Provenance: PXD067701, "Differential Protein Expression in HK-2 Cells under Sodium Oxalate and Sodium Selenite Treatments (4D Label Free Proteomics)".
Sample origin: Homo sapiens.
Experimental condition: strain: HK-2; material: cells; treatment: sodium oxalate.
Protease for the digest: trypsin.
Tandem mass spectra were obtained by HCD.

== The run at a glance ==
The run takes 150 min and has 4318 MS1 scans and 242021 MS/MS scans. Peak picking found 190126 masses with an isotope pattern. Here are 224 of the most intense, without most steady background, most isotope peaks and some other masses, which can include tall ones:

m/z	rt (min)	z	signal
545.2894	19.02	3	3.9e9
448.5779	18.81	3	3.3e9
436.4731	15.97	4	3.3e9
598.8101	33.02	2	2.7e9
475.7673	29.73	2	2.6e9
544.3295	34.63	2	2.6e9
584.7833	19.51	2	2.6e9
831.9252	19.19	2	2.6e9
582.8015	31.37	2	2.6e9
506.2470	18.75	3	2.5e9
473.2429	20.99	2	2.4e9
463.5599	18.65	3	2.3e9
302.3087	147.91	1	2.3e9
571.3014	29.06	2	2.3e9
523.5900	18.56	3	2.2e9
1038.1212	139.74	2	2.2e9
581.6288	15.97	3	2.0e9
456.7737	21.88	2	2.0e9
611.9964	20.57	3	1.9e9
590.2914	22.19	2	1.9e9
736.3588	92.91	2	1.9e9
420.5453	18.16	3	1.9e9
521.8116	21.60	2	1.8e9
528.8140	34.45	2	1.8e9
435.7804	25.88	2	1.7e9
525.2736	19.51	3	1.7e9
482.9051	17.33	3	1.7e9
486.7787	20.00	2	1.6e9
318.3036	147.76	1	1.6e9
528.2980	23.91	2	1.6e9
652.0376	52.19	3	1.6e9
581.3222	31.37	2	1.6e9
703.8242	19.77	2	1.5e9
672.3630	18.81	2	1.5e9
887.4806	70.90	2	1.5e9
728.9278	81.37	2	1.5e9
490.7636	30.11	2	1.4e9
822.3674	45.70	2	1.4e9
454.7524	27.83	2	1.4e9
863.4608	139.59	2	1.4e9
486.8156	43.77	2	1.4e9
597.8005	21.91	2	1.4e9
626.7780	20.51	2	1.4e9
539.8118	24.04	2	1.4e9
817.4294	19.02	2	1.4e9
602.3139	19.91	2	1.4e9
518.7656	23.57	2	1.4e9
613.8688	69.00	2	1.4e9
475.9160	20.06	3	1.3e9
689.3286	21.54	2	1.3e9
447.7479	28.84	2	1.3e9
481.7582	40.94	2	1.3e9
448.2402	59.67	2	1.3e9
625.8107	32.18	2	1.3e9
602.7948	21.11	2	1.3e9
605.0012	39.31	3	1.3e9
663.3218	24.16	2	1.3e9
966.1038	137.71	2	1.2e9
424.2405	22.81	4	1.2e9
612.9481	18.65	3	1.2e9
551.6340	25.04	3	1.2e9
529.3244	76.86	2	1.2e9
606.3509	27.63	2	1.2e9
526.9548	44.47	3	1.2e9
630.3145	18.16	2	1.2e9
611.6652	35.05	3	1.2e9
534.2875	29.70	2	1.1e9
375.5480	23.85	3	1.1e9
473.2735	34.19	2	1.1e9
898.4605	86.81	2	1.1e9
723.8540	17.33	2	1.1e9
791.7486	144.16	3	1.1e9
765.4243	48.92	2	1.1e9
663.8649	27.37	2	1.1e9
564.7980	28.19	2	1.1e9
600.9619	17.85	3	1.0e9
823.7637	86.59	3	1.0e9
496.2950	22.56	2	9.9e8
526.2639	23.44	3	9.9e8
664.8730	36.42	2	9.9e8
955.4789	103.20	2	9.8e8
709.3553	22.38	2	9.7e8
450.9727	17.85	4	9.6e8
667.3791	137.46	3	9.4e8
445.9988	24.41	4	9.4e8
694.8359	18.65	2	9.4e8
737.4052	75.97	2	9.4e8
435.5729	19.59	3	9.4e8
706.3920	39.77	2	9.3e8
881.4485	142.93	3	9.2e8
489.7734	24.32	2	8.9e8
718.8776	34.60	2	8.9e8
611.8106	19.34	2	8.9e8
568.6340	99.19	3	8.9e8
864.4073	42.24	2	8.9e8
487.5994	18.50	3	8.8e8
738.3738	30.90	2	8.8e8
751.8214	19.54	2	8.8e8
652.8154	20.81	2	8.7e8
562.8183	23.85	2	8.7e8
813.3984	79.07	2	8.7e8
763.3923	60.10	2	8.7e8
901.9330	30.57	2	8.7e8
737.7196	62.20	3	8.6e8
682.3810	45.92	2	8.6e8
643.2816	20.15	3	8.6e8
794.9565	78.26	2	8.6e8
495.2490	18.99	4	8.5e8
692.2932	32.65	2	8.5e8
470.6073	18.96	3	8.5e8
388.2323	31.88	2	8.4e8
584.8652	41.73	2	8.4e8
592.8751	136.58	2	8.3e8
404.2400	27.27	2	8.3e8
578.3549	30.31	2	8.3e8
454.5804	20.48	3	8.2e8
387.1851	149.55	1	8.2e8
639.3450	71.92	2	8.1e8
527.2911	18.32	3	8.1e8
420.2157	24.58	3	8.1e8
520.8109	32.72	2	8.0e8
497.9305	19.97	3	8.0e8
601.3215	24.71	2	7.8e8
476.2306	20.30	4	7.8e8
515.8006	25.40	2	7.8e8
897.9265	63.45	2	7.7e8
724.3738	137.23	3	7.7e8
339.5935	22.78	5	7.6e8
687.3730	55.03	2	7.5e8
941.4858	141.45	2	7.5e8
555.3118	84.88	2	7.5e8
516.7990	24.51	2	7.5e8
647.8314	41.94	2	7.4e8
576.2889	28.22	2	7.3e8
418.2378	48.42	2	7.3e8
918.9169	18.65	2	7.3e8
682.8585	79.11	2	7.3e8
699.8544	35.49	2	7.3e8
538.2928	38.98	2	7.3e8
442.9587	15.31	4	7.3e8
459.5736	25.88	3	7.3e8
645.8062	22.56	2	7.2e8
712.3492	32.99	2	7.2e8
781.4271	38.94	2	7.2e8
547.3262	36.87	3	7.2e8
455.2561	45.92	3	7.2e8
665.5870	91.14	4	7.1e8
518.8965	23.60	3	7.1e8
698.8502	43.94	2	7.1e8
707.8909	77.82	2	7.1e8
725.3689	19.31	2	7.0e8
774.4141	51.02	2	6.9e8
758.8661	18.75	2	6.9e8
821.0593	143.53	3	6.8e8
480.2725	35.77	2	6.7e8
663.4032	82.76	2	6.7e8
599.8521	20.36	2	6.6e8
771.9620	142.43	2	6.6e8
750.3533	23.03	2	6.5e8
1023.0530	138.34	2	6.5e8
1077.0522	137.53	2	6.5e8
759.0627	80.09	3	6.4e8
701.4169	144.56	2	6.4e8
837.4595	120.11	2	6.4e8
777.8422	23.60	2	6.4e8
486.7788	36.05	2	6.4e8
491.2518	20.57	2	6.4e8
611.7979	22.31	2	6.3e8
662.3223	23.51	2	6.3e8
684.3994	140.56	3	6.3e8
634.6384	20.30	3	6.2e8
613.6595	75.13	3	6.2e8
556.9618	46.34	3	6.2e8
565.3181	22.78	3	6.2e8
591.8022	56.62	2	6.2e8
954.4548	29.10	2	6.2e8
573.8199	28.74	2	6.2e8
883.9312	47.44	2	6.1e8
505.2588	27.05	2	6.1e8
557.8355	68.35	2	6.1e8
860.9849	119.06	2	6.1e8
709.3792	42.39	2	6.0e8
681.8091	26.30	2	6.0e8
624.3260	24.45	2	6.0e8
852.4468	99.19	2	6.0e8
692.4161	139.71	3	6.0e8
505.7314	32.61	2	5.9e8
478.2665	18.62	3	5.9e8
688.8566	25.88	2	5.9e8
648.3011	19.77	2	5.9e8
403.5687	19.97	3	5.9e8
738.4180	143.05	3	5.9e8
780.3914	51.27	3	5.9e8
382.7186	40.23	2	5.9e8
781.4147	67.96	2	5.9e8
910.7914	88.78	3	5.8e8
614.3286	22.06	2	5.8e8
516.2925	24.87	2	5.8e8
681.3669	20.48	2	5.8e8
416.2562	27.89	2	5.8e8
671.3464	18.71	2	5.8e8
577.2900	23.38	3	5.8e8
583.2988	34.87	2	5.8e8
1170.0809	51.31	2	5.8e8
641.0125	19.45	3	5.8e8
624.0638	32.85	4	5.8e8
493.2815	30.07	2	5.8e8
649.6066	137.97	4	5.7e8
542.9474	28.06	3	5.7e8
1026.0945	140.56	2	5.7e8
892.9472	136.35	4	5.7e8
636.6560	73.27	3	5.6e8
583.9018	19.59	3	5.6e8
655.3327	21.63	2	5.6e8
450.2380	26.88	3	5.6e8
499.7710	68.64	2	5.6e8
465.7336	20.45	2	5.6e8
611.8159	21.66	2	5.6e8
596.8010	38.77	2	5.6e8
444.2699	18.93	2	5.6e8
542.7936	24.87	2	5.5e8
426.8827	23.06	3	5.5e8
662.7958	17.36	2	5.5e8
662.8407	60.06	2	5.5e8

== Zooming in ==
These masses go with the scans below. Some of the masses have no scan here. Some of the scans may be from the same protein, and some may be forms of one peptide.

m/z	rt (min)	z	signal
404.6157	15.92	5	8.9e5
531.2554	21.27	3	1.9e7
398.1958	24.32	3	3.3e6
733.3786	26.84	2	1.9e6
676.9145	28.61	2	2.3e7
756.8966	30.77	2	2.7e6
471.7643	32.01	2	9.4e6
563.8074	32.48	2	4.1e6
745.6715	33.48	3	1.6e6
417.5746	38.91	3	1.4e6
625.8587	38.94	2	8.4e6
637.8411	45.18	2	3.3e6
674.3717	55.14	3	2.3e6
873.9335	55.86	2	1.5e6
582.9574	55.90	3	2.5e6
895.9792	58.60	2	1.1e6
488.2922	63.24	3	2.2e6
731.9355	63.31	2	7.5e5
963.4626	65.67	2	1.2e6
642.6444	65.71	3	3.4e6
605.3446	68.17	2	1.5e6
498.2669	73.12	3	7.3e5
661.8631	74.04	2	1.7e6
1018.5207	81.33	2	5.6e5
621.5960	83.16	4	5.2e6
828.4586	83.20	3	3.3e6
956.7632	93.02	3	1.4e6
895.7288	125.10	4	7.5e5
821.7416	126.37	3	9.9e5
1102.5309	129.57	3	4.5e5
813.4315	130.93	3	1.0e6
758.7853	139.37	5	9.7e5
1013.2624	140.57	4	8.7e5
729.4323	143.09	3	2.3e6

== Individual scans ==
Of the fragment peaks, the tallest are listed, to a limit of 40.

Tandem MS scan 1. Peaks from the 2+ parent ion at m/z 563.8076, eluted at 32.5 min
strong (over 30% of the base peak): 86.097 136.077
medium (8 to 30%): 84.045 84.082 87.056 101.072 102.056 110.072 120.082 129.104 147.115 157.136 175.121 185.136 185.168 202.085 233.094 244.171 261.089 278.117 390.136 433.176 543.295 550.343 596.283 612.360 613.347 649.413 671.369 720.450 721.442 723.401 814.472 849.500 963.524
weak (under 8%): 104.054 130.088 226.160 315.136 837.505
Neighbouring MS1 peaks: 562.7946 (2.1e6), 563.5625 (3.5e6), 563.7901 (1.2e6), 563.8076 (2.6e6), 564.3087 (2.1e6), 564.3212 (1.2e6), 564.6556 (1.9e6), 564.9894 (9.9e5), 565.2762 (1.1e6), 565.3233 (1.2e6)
Labelled peaks: y1 (175.12), y4 (550.34), y5 (649.41), y6 (720.45), y7 (849.50), b2 (278.12), b2-17 (261.09), b3-17 (390.14), internal-NEA (315.14), imm. E-18 (84.05), imm. L/I (86.10), imm. N (87.06), imm. E (102.06), imm. Y (136.08)
Top hit: YNEAVYLVR [confident, 99%]
Protein: Nuclear cap-binding protein subunit 1 (NCBP1, Q09161)

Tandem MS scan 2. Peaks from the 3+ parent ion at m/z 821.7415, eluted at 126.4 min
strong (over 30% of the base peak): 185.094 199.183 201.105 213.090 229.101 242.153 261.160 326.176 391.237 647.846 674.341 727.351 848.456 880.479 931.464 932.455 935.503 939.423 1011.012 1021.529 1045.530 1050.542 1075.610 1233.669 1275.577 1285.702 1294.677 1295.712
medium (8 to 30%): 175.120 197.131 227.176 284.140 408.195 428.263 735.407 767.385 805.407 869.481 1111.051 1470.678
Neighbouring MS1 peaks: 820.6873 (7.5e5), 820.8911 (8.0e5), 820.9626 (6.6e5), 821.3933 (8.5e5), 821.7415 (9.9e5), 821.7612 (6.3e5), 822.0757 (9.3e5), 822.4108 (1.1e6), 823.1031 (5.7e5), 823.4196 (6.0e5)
Labelled peaks: y3 (391.24), y6 (735.41), y8 (935.50), y9 (1050.54), y11 (1294.68), y11^2 (647.85), y14^2 (805.41), y17^2 (1011.01), b2-18 (213.09)
Top hit: ETPDPWQSLDPFDSLESKPFK [probable, 90%]
Protein: Condensin-2 complex subunit H2 (NCAPH2, Q6IBW4)

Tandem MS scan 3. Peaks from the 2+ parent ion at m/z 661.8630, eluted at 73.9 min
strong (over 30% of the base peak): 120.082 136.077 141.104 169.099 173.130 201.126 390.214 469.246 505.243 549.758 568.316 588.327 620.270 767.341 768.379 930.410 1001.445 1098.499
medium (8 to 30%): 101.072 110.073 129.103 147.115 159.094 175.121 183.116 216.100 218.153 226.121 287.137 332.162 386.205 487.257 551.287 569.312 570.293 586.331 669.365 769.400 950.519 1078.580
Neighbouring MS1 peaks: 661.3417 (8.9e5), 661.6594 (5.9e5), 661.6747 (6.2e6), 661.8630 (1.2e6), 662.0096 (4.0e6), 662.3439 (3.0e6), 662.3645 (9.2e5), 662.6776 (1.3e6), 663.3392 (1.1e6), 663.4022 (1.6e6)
Labelled peaks: y1 (147.12), y2 (218.15), y8 (950.52), y9 (1078.58), y10^2 (588.33), y1-18 (129.10), y2-17 (201.13), imm. Q (101.07), imm. F (120.08)
Top hit: FPQETLFLEAK [probable, 85%]
Protein: FAS-associated factor 1 (FAF1, Q9UNN5)

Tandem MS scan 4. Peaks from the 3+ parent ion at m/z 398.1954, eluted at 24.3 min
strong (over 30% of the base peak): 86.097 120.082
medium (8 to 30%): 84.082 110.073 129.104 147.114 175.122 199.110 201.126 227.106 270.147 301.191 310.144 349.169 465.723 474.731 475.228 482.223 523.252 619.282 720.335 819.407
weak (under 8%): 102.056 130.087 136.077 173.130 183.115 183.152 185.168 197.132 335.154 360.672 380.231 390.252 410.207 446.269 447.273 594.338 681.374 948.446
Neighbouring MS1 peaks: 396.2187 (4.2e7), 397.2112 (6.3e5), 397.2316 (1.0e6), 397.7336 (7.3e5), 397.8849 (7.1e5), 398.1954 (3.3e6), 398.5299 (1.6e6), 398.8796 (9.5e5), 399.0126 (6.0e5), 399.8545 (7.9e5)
Labelled peaks: y1 (175.12), y2 (335.15), y3 (482.22), y4 (619.28), y4^2 (310.14), y5 (720.34), y5^2 (360.67), y6 (819.41), y6^2 (410.21), y7 (948.45), y7^2 (474.73), y8^2 (523.25), y7-18^2 (465.72), internal-VT-28 (173.13), internal-VT-18 (183.12), internal-PE-28 (199.11), internal-VT (201.13), internal-PE (227.11), imm. E (102.06), imm. H (110.07), imm. F (120.08), y7^2 isotope (475.23)
Top hit: FPEVTHFC(+57.02)R [confident, 99%]
Protein: Rho-related GTP-binding protein RhoF (RHOF, Q9HBH0)

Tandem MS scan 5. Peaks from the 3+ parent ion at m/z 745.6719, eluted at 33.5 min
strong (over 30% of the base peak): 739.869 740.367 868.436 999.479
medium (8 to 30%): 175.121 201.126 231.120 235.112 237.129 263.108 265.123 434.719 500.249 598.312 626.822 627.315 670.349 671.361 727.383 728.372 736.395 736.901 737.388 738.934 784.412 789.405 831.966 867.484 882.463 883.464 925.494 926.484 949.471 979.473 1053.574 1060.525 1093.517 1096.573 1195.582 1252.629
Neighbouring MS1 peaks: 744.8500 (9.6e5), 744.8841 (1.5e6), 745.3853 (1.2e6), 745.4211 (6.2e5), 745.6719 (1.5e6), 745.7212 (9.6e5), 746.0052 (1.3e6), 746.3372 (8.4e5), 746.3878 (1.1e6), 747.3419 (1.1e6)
Labelled peaks: y1 (175.12), y5 (627.32), y8 (868.44), y8^2 (434.72), y9 (999.48), y9^2 (500.25), y11 (1195.58), y11^2 (598.31), y12 (1252.63), y12^2 (626.82), y14^2 (739.87), b2 (263.11), y4-17^2 (237.13), a2 (235.11), y14^2 isotope (740.37)
Top hit: FDYTDDPEGPVMPGSHSVER [probable, 90%]
Protein: Nuclear cap-binding protein subunit 1 (NCBP1, Q09161)

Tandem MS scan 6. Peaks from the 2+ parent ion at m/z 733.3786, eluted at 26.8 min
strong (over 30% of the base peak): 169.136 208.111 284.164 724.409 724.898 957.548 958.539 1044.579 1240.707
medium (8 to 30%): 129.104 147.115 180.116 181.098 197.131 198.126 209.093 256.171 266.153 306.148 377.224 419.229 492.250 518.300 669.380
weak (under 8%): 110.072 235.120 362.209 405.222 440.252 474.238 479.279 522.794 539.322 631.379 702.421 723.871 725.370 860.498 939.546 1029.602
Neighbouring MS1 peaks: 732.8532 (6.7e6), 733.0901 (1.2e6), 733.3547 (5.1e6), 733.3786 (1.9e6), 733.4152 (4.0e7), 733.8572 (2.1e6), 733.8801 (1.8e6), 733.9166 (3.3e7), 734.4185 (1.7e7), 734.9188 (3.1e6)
Labelled peaks: no assignments
Top hit: no peptide assigned

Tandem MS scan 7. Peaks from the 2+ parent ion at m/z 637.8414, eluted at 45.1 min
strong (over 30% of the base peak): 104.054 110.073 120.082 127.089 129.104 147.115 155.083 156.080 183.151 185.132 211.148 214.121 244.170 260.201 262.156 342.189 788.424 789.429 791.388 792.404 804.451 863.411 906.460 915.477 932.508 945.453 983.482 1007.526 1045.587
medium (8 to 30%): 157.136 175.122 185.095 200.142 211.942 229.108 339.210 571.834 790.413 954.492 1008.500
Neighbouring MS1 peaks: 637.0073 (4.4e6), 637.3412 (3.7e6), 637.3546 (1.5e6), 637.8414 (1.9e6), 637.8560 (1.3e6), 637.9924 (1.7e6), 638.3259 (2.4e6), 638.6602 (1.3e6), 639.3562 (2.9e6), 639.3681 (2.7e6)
Labelled peaks: y1 (147.12), y2 (244.17), y7 (906.46), b2 (155.08), a2 (127.09), imm. F (120.08)
Top hit: GPITC(+57.02)LQFNPK [possible, 45%]
Protein: WD repeat-containing protein 82 (WDR82, Q6UXN9), if the peptide is right

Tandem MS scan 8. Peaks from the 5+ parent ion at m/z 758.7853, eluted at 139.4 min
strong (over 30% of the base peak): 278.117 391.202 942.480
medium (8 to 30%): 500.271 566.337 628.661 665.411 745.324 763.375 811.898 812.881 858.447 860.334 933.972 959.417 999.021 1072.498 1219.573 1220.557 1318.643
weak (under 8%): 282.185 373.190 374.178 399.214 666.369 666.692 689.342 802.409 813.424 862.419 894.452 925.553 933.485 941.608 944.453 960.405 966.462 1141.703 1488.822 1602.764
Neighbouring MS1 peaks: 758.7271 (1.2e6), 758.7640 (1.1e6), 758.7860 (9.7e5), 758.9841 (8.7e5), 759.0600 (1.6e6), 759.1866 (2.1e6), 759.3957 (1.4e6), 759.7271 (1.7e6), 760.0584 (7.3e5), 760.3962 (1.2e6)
Labelled peaks: no assignments
Top hit: no peptide assigned

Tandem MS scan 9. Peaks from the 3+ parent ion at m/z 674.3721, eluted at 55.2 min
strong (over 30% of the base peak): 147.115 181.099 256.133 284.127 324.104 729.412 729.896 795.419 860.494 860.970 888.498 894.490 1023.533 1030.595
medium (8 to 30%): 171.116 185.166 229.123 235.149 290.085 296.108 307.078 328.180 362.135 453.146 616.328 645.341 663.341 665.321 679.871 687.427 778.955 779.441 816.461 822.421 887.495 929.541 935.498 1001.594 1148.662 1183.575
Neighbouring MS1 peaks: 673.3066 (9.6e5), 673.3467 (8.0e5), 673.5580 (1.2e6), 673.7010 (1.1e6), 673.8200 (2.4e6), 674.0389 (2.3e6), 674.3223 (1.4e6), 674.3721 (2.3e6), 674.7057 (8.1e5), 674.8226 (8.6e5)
Labelled peaks: y1 (147.12), y16^2 (888.50), b6 (729.41), b12^2 (679.87), y6-17 (645.34), b4-17^2 (235.15), b15-18^2 (822.42)
Top hit: MLLKGWKTGDVEDSTVLK as its M+1 isotope [unlikely, 25%]
Protein: FAS-associated factor 1 (FAF1, Q9UNN5), if the peptide is right

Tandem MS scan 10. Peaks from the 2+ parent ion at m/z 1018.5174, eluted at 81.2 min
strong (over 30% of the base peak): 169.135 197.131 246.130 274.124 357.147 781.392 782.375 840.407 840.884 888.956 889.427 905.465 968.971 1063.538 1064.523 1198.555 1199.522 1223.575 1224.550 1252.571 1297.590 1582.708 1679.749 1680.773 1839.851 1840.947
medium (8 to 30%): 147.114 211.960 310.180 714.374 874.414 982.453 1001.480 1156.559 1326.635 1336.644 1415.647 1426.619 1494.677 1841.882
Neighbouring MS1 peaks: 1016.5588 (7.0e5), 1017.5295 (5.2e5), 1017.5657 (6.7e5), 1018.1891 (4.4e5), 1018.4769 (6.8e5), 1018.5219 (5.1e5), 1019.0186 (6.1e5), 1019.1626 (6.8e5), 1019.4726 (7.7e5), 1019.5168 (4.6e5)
Labelled peaks: y1 (147.11), y2 (310.18), y6 (781.39), y9 (1063.54), y10 (1223.58), y11 (1336.64), y16 (1839.85), y17^2 (968.97), b2 (197.13), a2 (169.14)
Top hit: VPPTFSALC(+57.02)PANPTC(+57.02)IYK [probable, 90%]
Protein: Nuclear cap-binding protein subunit 1 (NCBP1, Q09161)

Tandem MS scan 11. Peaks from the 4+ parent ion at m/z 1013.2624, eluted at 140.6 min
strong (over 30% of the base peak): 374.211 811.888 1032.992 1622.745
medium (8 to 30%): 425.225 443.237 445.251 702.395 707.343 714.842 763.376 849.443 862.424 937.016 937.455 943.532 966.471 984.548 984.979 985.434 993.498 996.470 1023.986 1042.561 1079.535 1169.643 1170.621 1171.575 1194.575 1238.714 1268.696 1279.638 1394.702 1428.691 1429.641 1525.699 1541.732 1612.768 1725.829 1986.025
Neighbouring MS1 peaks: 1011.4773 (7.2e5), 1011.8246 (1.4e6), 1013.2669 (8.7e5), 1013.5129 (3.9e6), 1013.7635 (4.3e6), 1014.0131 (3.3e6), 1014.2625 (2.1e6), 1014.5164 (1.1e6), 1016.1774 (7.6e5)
Labelled peaks: y7 (849.44), y7^2 (425.23), y12^2 (714.84), y13 (1525.70), y14 (1622.75), y14^2 (811.89), y15^2 (862.42), y18^2 (1032.99), b3 (374.21), b4 (445.25), b6 (707.34), b17^2 (993.50), b25^2 (1428.69), y18-18^2 (1023.99), b17-17^2 (984.98)
Top hit: PYLAFDSILC(+57.02)EALQHNLPPFTPPPHTEDSVYPMPR [probable, 90%]
Protein: Nuclear cap-binding protein subunit 1 (NCBP1, Q09161)

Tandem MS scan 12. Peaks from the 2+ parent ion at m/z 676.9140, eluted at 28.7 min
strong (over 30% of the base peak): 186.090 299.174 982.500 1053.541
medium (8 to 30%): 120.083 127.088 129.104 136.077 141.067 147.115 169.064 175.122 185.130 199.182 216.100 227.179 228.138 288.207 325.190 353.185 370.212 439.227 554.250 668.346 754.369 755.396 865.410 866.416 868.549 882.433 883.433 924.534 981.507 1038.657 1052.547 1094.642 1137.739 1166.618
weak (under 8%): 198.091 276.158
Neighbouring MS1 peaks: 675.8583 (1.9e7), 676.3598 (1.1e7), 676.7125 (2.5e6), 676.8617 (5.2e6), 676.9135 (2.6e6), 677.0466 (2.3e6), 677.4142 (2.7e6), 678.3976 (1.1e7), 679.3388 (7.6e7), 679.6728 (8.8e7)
Labelled peaks: y1 (175.12), y2 (288.21), y7 (868.55), y9 (1038.66), b2 (228.14)
Top hit: NLSGLVPIRDLR [probable, 90%]
Protein: Isoform 4 of Inositol polyphosphate-4-phosphatase type I A (INPP4A, Q96PE3-4)

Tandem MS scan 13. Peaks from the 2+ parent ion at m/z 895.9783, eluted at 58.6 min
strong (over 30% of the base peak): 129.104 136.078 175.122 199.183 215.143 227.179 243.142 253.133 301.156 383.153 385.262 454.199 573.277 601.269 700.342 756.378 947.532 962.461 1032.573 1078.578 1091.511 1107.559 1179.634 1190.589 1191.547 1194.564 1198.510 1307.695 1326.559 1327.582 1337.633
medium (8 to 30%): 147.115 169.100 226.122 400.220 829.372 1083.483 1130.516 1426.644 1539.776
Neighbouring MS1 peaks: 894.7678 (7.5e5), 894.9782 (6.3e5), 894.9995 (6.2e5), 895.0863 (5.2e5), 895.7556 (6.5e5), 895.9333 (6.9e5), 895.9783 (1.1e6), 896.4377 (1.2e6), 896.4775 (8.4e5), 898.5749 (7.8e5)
Labelled peaks: y1 (175.12), y3 (385.26), y8 (947.53), y9 (1078.58), y10 (1179.63), y11 (1307.70), imm. Y (136.08)
Top hit: LGQNAQTMAYNITPLR [probable, 90%]
Protein: Cold shock domain-containing protein E1 (CSDE1, O75534)

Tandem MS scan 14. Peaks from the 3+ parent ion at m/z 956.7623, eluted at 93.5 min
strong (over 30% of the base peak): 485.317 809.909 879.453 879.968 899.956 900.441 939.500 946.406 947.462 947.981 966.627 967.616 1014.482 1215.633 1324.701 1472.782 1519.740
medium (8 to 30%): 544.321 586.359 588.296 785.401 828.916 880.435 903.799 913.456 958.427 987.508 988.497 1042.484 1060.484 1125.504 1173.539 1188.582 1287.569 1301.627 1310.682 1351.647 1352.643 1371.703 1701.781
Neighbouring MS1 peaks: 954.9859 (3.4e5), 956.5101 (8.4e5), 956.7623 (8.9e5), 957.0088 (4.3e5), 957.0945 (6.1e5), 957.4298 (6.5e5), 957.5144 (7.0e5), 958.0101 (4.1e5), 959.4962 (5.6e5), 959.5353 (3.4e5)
Labelled peaks: y7 (785.40), y8 (913.46), y9 (1042.48), y10 (1173.54), y11 (1287.57), y19^2 (1060.48)
Top hit: AAFSEDGALMDGGMDLNMEQGMAEHLK [possible, 60%]
Protein: Transmembrane protein 208 (TMEM208, Q9BTX3), if the peptide is right

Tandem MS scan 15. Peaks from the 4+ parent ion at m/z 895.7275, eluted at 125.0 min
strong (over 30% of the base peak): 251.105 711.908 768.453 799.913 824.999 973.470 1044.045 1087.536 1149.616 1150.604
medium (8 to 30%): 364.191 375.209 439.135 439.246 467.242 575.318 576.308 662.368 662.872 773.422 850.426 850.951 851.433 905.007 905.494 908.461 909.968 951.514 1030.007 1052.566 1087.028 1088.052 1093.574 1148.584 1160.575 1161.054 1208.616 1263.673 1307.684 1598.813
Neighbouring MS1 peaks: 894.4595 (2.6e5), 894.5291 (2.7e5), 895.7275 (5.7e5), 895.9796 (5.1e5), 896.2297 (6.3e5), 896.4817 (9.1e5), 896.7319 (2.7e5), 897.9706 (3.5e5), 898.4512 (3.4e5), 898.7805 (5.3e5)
Labelled peaks: y8 (951.51), y9 (1052.57), y10 (1149.62), y10^2 (575.32), y11 (1263.67), b11^2 (662.37), b12^2 (711.91), b13^2 (768.45), b14^2 (825.00), b15^2 (905.01), b17^2 (1044.05), b18^2 (1093.57), y27-17^2 (1598.81), b19-17^2 (1150.60), internal-SY (251.11), internal-LSY (364.19), internal-C(+57.02)YD (439.14), b11^2 isotope (662.87)
Top hit: LRPLSYQNTHLVLIC(+57.02)YDVMNPTSYDNVLIK [probable, 90%]
Protein: Rho-related GTP-binding protein RhoF (RHOF, Q9HBH0)

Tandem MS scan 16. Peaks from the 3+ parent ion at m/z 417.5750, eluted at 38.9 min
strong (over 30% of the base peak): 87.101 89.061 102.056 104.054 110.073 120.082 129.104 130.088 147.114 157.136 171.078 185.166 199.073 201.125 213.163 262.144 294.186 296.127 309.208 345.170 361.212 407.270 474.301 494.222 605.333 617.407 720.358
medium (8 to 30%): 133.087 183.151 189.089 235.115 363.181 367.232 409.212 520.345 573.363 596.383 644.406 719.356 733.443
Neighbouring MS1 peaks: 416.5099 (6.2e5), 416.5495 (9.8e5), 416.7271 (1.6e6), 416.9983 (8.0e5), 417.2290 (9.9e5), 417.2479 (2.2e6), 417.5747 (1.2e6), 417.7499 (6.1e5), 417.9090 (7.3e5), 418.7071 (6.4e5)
Labelled peaks: y1 (147.11), y2 (262.14), y3 (361.21), y4 (474.30), y5 (573.36), y6 (644.41), b2 (235.12), b3 (363.18), b4 (494.22), y1-18 (129.10), y1-17 (130.09), b3-18 (345.17), imm. M (104.05), imm. H (110.07)
Top hit: HPQMIAVLVDK [confident, 99%]
Protein: Nuclear cap-binding protein subunit 1 (NCBP1, Q09161)

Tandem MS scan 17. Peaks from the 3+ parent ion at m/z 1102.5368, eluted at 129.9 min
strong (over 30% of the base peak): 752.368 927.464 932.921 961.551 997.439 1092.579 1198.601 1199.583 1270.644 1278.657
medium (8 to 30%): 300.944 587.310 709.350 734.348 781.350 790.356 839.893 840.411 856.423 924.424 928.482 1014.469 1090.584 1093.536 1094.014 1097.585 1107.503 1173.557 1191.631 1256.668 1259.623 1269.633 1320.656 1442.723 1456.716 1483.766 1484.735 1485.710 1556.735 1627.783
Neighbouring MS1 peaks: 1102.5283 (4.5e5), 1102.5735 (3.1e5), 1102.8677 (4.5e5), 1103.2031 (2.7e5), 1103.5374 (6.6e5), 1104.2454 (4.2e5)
Labelled peaks: y9 (961.55), y10 (1092.58), y11 (1278.66), y13 (1556.74), y14 (1627.78), b14^2 (790.36), b15^2 (839.89), b17^2 (932.92), b18^2 (1014.47), b19^2 (1107.50), b14-18^2 (781.35), b17-17^2 (924.42)
Top hit: YTDPHNPHSPFNTAVADYWMPVDLYIGGK [probable, 90%]
Protein: Leucine--tRNA ligase, mitochondrial (LARS2, Q15031)

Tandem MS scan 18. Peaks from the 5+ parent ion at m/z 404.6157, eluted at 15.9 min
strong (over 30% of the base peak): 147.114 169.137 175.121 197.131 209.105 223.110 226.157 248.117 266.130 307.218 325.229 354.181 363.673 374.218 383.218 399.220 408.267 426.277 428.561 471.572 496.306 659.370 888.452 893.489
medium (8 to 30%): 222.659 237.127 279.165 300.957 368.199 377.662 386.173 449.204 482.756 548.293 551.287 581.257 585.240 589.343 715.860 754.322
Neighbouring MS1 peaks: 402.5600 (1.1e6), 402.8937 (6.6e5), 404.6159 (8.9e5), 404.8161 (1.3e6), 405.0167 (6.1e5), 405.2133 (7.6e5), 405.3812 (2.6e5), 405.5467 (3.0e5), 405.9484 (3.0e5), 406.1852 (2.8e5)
Labelled peaks: y1 (175.12), y3 (383.22), y4 (496.31), y5 (659.37), y7 (893.49), y9^2 (551.29), y12^2 (715.86), b2 (226.16), b3 (325.23), b4 (426.28), b5 (589.34), y15-18^2 (888.45), b3-18 (307.22), b4-18 (408.27), internal-PV-28 (169.14), internal-PV (197.13), internal-AH (209.11)
Top hit: KPVTYEEAHAPHYIAHR [confident, 99%]
Protein: Small ribosomal subunit protein uS3m (MRPS24, Q96EL2)

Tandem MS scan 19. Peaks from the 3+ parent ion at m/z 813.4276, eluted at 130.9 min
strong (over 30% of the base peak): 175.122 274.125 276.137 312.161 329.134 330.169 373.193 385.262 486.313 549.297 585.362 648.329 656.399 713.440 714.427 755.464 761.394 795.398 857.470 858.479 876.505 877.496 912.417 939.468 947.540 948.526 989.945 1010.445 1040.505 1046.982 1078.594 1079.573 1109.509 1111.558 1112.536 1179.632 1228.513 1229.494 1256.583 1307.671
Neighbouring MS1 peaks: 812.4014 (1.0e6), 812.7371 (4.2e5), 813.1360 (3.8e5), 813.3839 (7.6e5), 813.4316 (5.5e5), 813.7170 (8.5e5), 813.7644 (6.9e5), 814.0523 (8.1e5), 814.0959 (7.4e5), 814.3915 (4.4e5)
Compared with scan 13, this peptide measures about 647.32 Da heavier. Shared peaks include scan 13's y1, y3, y8, y9, y10 and y11.
Labelled peaks: y1 (175.12), y3 (385.26), y4 (486.31), y6 (713.44), y7 (876.51), y8 (947.54), y9 (1078.59), y10 (1179.63), y11 (1307.67), b2 (276.14), b5 (648.33), y7-18 (858.48), internal-LC(+57.02)V (373.19)
Top hit: FQLC(+57.02)VLGQNAQTMAYNITPLR [confident, 99%]
Protein: Cold shock domain-containing protein E1 (CSDE1, O75534)

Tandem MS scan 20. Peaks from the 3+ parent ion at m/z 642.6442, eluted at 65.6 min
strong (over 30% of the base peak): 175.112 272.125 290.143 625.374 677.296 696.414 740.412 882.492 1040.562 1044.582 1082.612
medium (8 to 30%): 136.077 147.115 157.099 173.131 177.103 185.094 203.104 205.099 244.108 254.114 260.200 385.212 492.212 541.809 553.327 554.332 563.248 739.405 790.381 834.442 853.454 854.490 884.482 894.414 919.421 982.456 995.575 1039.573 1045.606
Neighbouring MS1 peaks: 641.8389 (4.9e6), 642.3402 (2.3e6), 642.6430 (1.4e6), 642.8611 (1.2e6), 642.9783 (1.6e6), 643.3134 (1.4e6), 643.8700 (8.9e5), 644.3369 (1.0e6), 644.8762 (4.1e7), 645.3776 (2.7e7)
Labelled peaks: y4 (492.21), y5 (563.25), y6 (677.30), y7 (790.38), y8 (919.42), b8 (894.41)
Top hit: DKEFGSMVLELNASDDR [probable, 90%]
Protein: Replication factor C subunit 5 (RFC5, P40937)

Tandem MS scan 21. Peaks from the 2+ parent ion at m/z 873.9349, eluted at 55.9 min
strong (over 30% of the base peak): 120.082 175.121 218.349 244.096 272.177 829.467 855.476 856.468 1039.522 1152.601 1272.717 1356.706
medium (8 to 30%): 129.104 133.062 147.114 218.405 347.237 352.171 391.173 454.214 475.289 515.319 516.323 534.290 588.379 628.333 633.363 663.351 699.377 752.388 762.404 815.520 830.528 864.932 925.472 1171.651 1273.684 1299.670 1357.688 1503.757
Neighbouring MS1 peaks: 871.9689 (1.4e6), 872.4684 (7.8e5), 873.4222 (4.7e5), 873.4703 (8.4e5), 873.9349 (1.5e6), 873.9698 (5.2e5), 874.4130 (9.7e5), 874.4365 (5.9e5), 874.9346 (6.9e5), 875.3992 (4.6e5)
Labelled peaks: y1 (147.11), y5 (534.29), y6 (633.36), y7 (762.40), y8 (925.47), y9 (1039.52), y10 (1152.60), y11 (1299.67), y12 (1356.71), y13 (1503.76), y13^2 (752.39), b2 (244.10), b3 (391.17), y1-18 (129.10), parent-18^2 (864.93), internal-FGF (352.17), imm. F (120.08)
Top hit: DQFGFINYEVGDSKK [confident, 99%]
Protein: Cold shock domain-containing protein E1 (CSDE1, O75534)

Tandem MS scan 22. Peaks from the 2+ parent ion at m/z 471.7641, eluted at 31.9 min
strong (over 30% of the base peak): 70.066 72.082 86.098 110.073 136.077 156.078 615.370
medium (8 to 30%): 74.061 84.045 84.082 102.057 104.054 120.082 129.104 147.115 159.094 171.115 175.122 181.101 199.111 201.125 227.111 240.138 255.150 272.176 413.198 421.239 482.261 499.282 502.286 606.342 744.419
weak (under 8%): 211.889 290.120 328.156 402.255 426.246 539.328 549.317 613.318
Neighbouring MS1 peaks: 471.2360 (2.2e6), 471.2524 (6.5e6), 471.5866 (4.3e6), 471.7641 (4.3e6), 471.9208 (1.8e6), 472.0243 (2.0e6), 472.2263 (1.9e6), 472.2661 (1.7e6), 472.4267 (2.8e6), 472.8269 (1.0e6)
Labelled peaks: y1 (175.12), y2 (272.18), y4 (502.29), y5 (615.37), y6 (744.42), y7^2 (421.24), b2 (199.11), b3 (328.16), y2-17 (255.15), b2-18 (181.10), a1 (74.06), a2 (171.12), imm. P (70.07), imm. V (72.08), imm. E-18 (84.05), imm. L/I (86.10), imm. E (102.06), imm. M (104.05)
Top hit: TPELMVPR [confident, 99%]
Protein: Replication factor C subunit 5 (RFC5, P40937)

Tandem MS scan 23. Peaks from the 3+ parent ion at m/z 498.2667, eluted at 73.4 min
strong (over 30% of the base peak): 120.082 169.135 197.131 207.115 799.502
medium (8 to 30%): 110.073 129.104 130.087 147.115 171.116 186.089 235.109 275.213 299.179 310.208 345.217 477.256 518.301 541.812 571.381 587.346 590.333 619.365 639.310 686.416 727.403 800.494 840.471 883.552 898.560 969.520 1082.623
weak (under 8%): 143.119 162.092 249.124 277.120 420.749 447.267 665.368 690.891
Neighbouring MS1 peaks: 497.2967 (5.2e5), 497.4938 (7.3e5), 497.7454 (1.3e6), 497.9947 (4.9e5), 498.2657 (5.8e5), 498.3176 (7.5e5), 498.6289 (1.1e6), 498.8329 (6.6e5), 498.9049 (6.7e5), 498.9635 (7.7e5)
Labelled peaks: no assignments
Top hit: unknown

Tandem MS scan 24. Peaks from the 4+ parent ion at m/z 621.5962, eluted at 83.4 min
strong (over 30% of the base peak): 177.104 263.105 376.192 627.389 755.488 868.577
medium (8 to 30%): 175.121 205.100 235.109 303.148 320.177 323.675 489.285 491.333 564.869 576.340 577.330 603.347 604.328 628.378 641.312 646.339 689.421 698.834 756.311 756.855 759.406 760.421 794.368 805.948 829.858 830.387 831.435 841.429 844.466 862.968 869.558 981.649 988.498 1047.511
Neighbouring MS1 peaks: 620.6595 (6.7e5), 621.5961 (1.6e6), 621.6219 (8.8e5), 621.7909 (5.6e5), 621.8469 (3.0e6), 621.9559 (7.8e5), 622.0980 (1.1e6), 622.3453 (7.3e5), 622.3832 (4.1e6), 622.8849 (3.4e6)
Labelled peaks: y5 (576.34), y6 (689.42), y14^2 (805.95), y15^2 (862.97), b2 (320.18), b5 (646.34), b5^2 (323.68), b8 (988.50), b14^2 (841.43), b2-17 (303.15)
Top hit: YRPQTLNDLISHQDILSTIQK [probable, 90%]
Protein: Replication factor C subunit 5 (RFC5, P40937)

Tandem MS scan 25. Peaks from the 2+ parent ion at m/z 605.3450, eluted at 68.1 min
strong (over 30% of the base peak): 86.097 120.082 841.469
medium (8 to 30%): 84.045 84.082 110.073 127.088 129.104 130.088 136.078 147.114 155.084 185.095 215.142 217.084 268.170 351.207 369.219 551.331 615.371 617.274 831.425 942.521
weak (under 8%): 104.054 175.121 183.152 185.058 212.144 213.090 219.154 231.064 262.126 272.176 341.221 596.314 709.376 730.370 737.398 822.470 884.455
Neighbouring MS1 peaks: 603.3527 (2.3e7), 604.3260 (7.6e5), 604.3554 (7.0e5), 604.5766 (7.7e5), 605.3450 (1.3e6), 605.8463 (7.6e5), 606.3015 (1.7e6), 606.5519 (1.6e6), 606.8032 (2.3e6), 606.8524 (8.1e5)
Relative to scan 22, the neutral mass is about 267.16 Da heavier. The peaks in common include that scan's y1, y2 and y5.
Labelled peaks: y1 (175.12), y2 (272.18), y5 (615.37), y7 (841.47), y8 (942.52), b2 (155.08), b3 (268.17), b4 (369.22), b4-18 (351.21), a2 (127.09), a4 (341.22), internal-LT (215.14), imm. E-18 (84.05), imm. L/I (86.10), imm. M (104.05)
Top hit: GPLTPELMVPR [confident, 99%]
Protein: Replication factor C subunit 5 (RFC5, P40937)

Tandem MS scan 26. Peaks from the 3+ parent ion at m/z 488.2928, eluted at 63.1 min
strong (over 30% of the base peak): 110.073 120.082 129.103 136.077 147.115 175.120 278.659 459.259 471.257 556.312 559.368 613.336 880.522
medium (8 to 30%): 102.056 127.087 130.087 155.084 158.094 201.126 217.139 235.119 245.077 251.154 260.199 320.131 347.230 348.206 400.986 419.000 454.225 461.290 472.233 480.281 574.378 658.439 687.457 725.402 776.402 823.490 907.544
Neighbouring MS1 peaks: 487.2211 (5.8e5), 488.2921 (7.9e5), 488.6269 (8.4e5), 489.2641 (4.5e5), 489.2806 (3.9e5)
Labelled peaks: y1 (147.12), y5 (459.26), y6 (556.31), y6^2 (278.66), y7 (613.34), y8 (776.40), b3 (348.21), b4 (461.29), b5 (574.38), b6 (687.46), b8 (907.54), y1-18 (129.10), y1-17 (130.09), internal-GP-28 (127.09), internal-GP (155.08), internal-PH (235.12), internal-HL (251.15), imm. H (110.07), imm. Y (136.08)
Top hit: LPHLLLYGPPGTGK [confident, 99%]
Protein: Replication factor C subunit 5 (RFC5, P40937)

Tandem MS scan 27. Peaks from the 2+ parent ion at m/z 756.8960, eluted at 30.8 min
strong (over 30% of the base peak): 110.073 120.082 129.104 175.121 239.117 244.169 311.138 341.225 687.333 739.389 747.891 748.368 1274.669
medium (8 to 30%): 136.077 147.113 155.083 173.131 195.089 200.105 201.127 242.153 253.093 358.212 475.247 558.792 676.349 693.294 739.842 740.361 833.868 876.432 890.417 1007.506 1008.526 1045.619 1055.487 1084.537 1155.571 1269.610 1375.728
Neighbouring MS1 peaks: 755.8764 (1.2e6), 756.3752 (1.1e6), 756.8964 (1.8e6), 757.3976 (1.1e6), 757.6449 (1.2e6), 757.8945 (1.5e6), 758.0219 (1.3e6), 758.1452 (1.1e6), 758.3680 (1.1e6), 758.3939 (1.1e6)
Labelled peaks: y1 (147.11), y2 (244.17), y3 (358.21), y8 (1007.51), y11 (1274.67), y12 (1375.73), b2 (239.12), b10 (1155.57), b11 (1269.61), y1-18 (129.10), parent-18^2 (747.89), internal-GP (155.08), internal-LQ (242.15), imm. H (110.07), imm. F (120.08)
Top hit: HTGPITC(+57.02)LQFNPK [confident, 99%]
Protein: WD repeat-containing protein 82 (WDR82, Q6UXN9)

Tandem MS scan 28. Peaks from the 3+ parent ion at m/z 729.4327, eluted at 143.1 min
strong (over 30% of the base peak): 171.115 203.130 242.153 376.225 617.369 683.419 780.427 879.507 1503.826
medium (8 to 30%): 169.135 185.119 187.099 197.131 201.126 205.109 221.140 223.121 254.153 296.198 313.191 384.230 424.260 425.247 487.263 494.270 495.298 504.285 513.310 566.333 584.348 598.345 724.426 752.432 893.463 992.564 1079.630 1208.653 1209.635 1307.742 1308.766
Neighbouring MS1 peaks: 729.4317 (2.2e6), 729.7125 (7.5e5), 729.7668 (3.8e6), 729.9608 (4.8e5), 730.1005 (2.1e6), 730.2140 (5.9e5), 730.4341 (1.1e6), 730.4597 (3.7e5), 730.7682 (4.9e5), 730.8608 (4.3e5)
Labelled peaks: y3 (376.23), y4 (504.29), y5 (617.37), y6 (780.43), y7 (879.51), y9 (1079.63), y10 (1208.65), y11 (1307.74), y13^2 (752.43), b2 (171.12), b3 (242.15), b4 (313.19), b5 (384.23), b7 (584.35), b8 (683.42), y4-17 (487.26), b7-18 (566.33), internal-VP-28 (169.14), internal-VP (197.13), internal-SL (201.13), internal-PVVE (425.25)
Top hit: AVAAASLVPVVESLVYLQTQK [confident, 99%]
Protein: TATA-binding protein-associated factor 172 (BTAF1, O14981)

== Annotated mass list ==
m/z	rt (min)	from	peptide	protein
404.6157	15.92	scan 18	KPVTYEEAHAPHYIAHR	MRPS24
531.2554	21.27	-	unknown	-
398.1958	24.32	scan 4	FPEVTHFC(+57.02)R	RHOF
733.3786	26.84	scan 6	unknown	-
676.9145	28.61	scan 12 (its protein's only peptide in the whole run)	NLSGLVPIRDLR	INPP4A (rests on one peptide)
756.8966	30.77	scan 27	HTGPITC(+57.02)LQFNPK	WDR82
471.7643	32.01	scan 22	TPELMVPR	RFC5
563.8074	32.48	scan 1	YNEAVYLVR	NCBP1
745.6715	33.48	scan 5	FDYTDDPEGPVMPGSHSVER	NCBP1
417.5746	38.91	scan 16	HPQMIAVLVDK	NCBP1
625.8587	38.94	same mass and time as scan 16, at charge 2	HPQMIAVLVDK	NCBP1
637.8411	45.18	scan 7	GPITC(+57.02)LQFNPK (only a guess)	WDR82, if the peptide is right
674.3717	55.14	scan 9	MLLKGWKTGDVEDSTVLK as its M+1 isotope (only a guess)	FAF1, if the peptide is right
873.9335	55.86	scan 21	DQFGFINYEVGDSKK	CSDE1
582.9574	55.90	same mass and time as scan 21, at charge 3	DQFGFINYEVGDSKK	CSDE1
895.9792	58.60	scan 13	LGQNAQTMAYNITPLR	CSDE1
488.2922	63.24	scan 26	LPHLLLYGPPGTGK	RFC5
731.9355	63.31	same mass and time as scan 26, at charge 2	LPHLLLYGPPGTGK	RFC5
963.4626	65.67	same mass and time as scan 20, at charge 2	DKEFGSMVLELNASDDR	RFC5
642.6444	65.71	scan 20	DKEFGSMVLELNASDDR	RFC5
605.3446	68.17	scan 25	GPLTPELMVPR	RFC5
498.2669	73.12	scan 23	unknown	-
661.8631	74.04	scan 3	FPQETLFLEAK	FAF1
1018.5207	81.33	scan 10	VPPTFSALC(+57.02)PANPTC(+57.02)IYK	NCBP1
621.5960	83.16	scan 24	YRPQTLNDLISHQDILSTIQK	RFC5
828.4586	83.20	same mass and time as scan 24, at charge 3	YRPQTLNDLISHQDILSTIQK	RFC5
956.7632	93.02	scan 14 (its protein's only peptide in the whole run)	AAFSEDGALMDGGMDLNMEQGMAEHLK (uncertain)	TMEM208, if the peptide is right (rests on one peptide)
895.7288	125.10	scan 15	LRPLSYQNTHLVLIC(+57.02)YDVMNPTSYDNVLIK	RHOF
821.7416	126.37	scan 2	ETPDPWQSLDPFDSLESKPFK	NCAPH2
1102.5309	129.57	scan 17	YTDPHNPHSPFNTAVADYWMPVDLYIGGK	LARS2
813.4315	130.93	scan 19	FQLC(+57.02)VLGQNAQTMAYNITPLR	CSDE1
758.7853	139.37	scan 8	unknown	-
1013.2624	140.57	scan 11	PYLAFDSILC(+57.02)EALQHNLPPFTPPPHTEDSVYPMPR	NCBP1
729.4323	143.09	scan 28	AVAAASLVPVVESLVYLQTQK	BTAF1

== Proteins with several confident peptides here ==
- Scans 1, 5, 10, 11 and 16: 5 peptides of Nuclear cap-binding protein subunit 1 (NCBP1, Q09161). These scans cover residues 121-129, 252-286, 292-311, 469-486 and 597-607 of its 790 residues.
- Scans 4 and 15: 2 peptides of Rho-related GTP-binding protein RhoF (RHOF, Q9HBH0). These scans cover residues 83-112 and 114-122 of its 211 residues.
- Scans 13, 19 and 21: 3 peptides of Cold shock domain-containing protein E1 (CSDE1, O75534). These scans cover residues 654-674 and 683-697 of its 798 residues.
- Scans 20, 22, 24, 25 and 26: 5 peptides of Replication factor C subunit 5 (RFC5, P40937). These scans cover residues 26-46, 53-66, 80-96 and 175-185 of its 340 residues.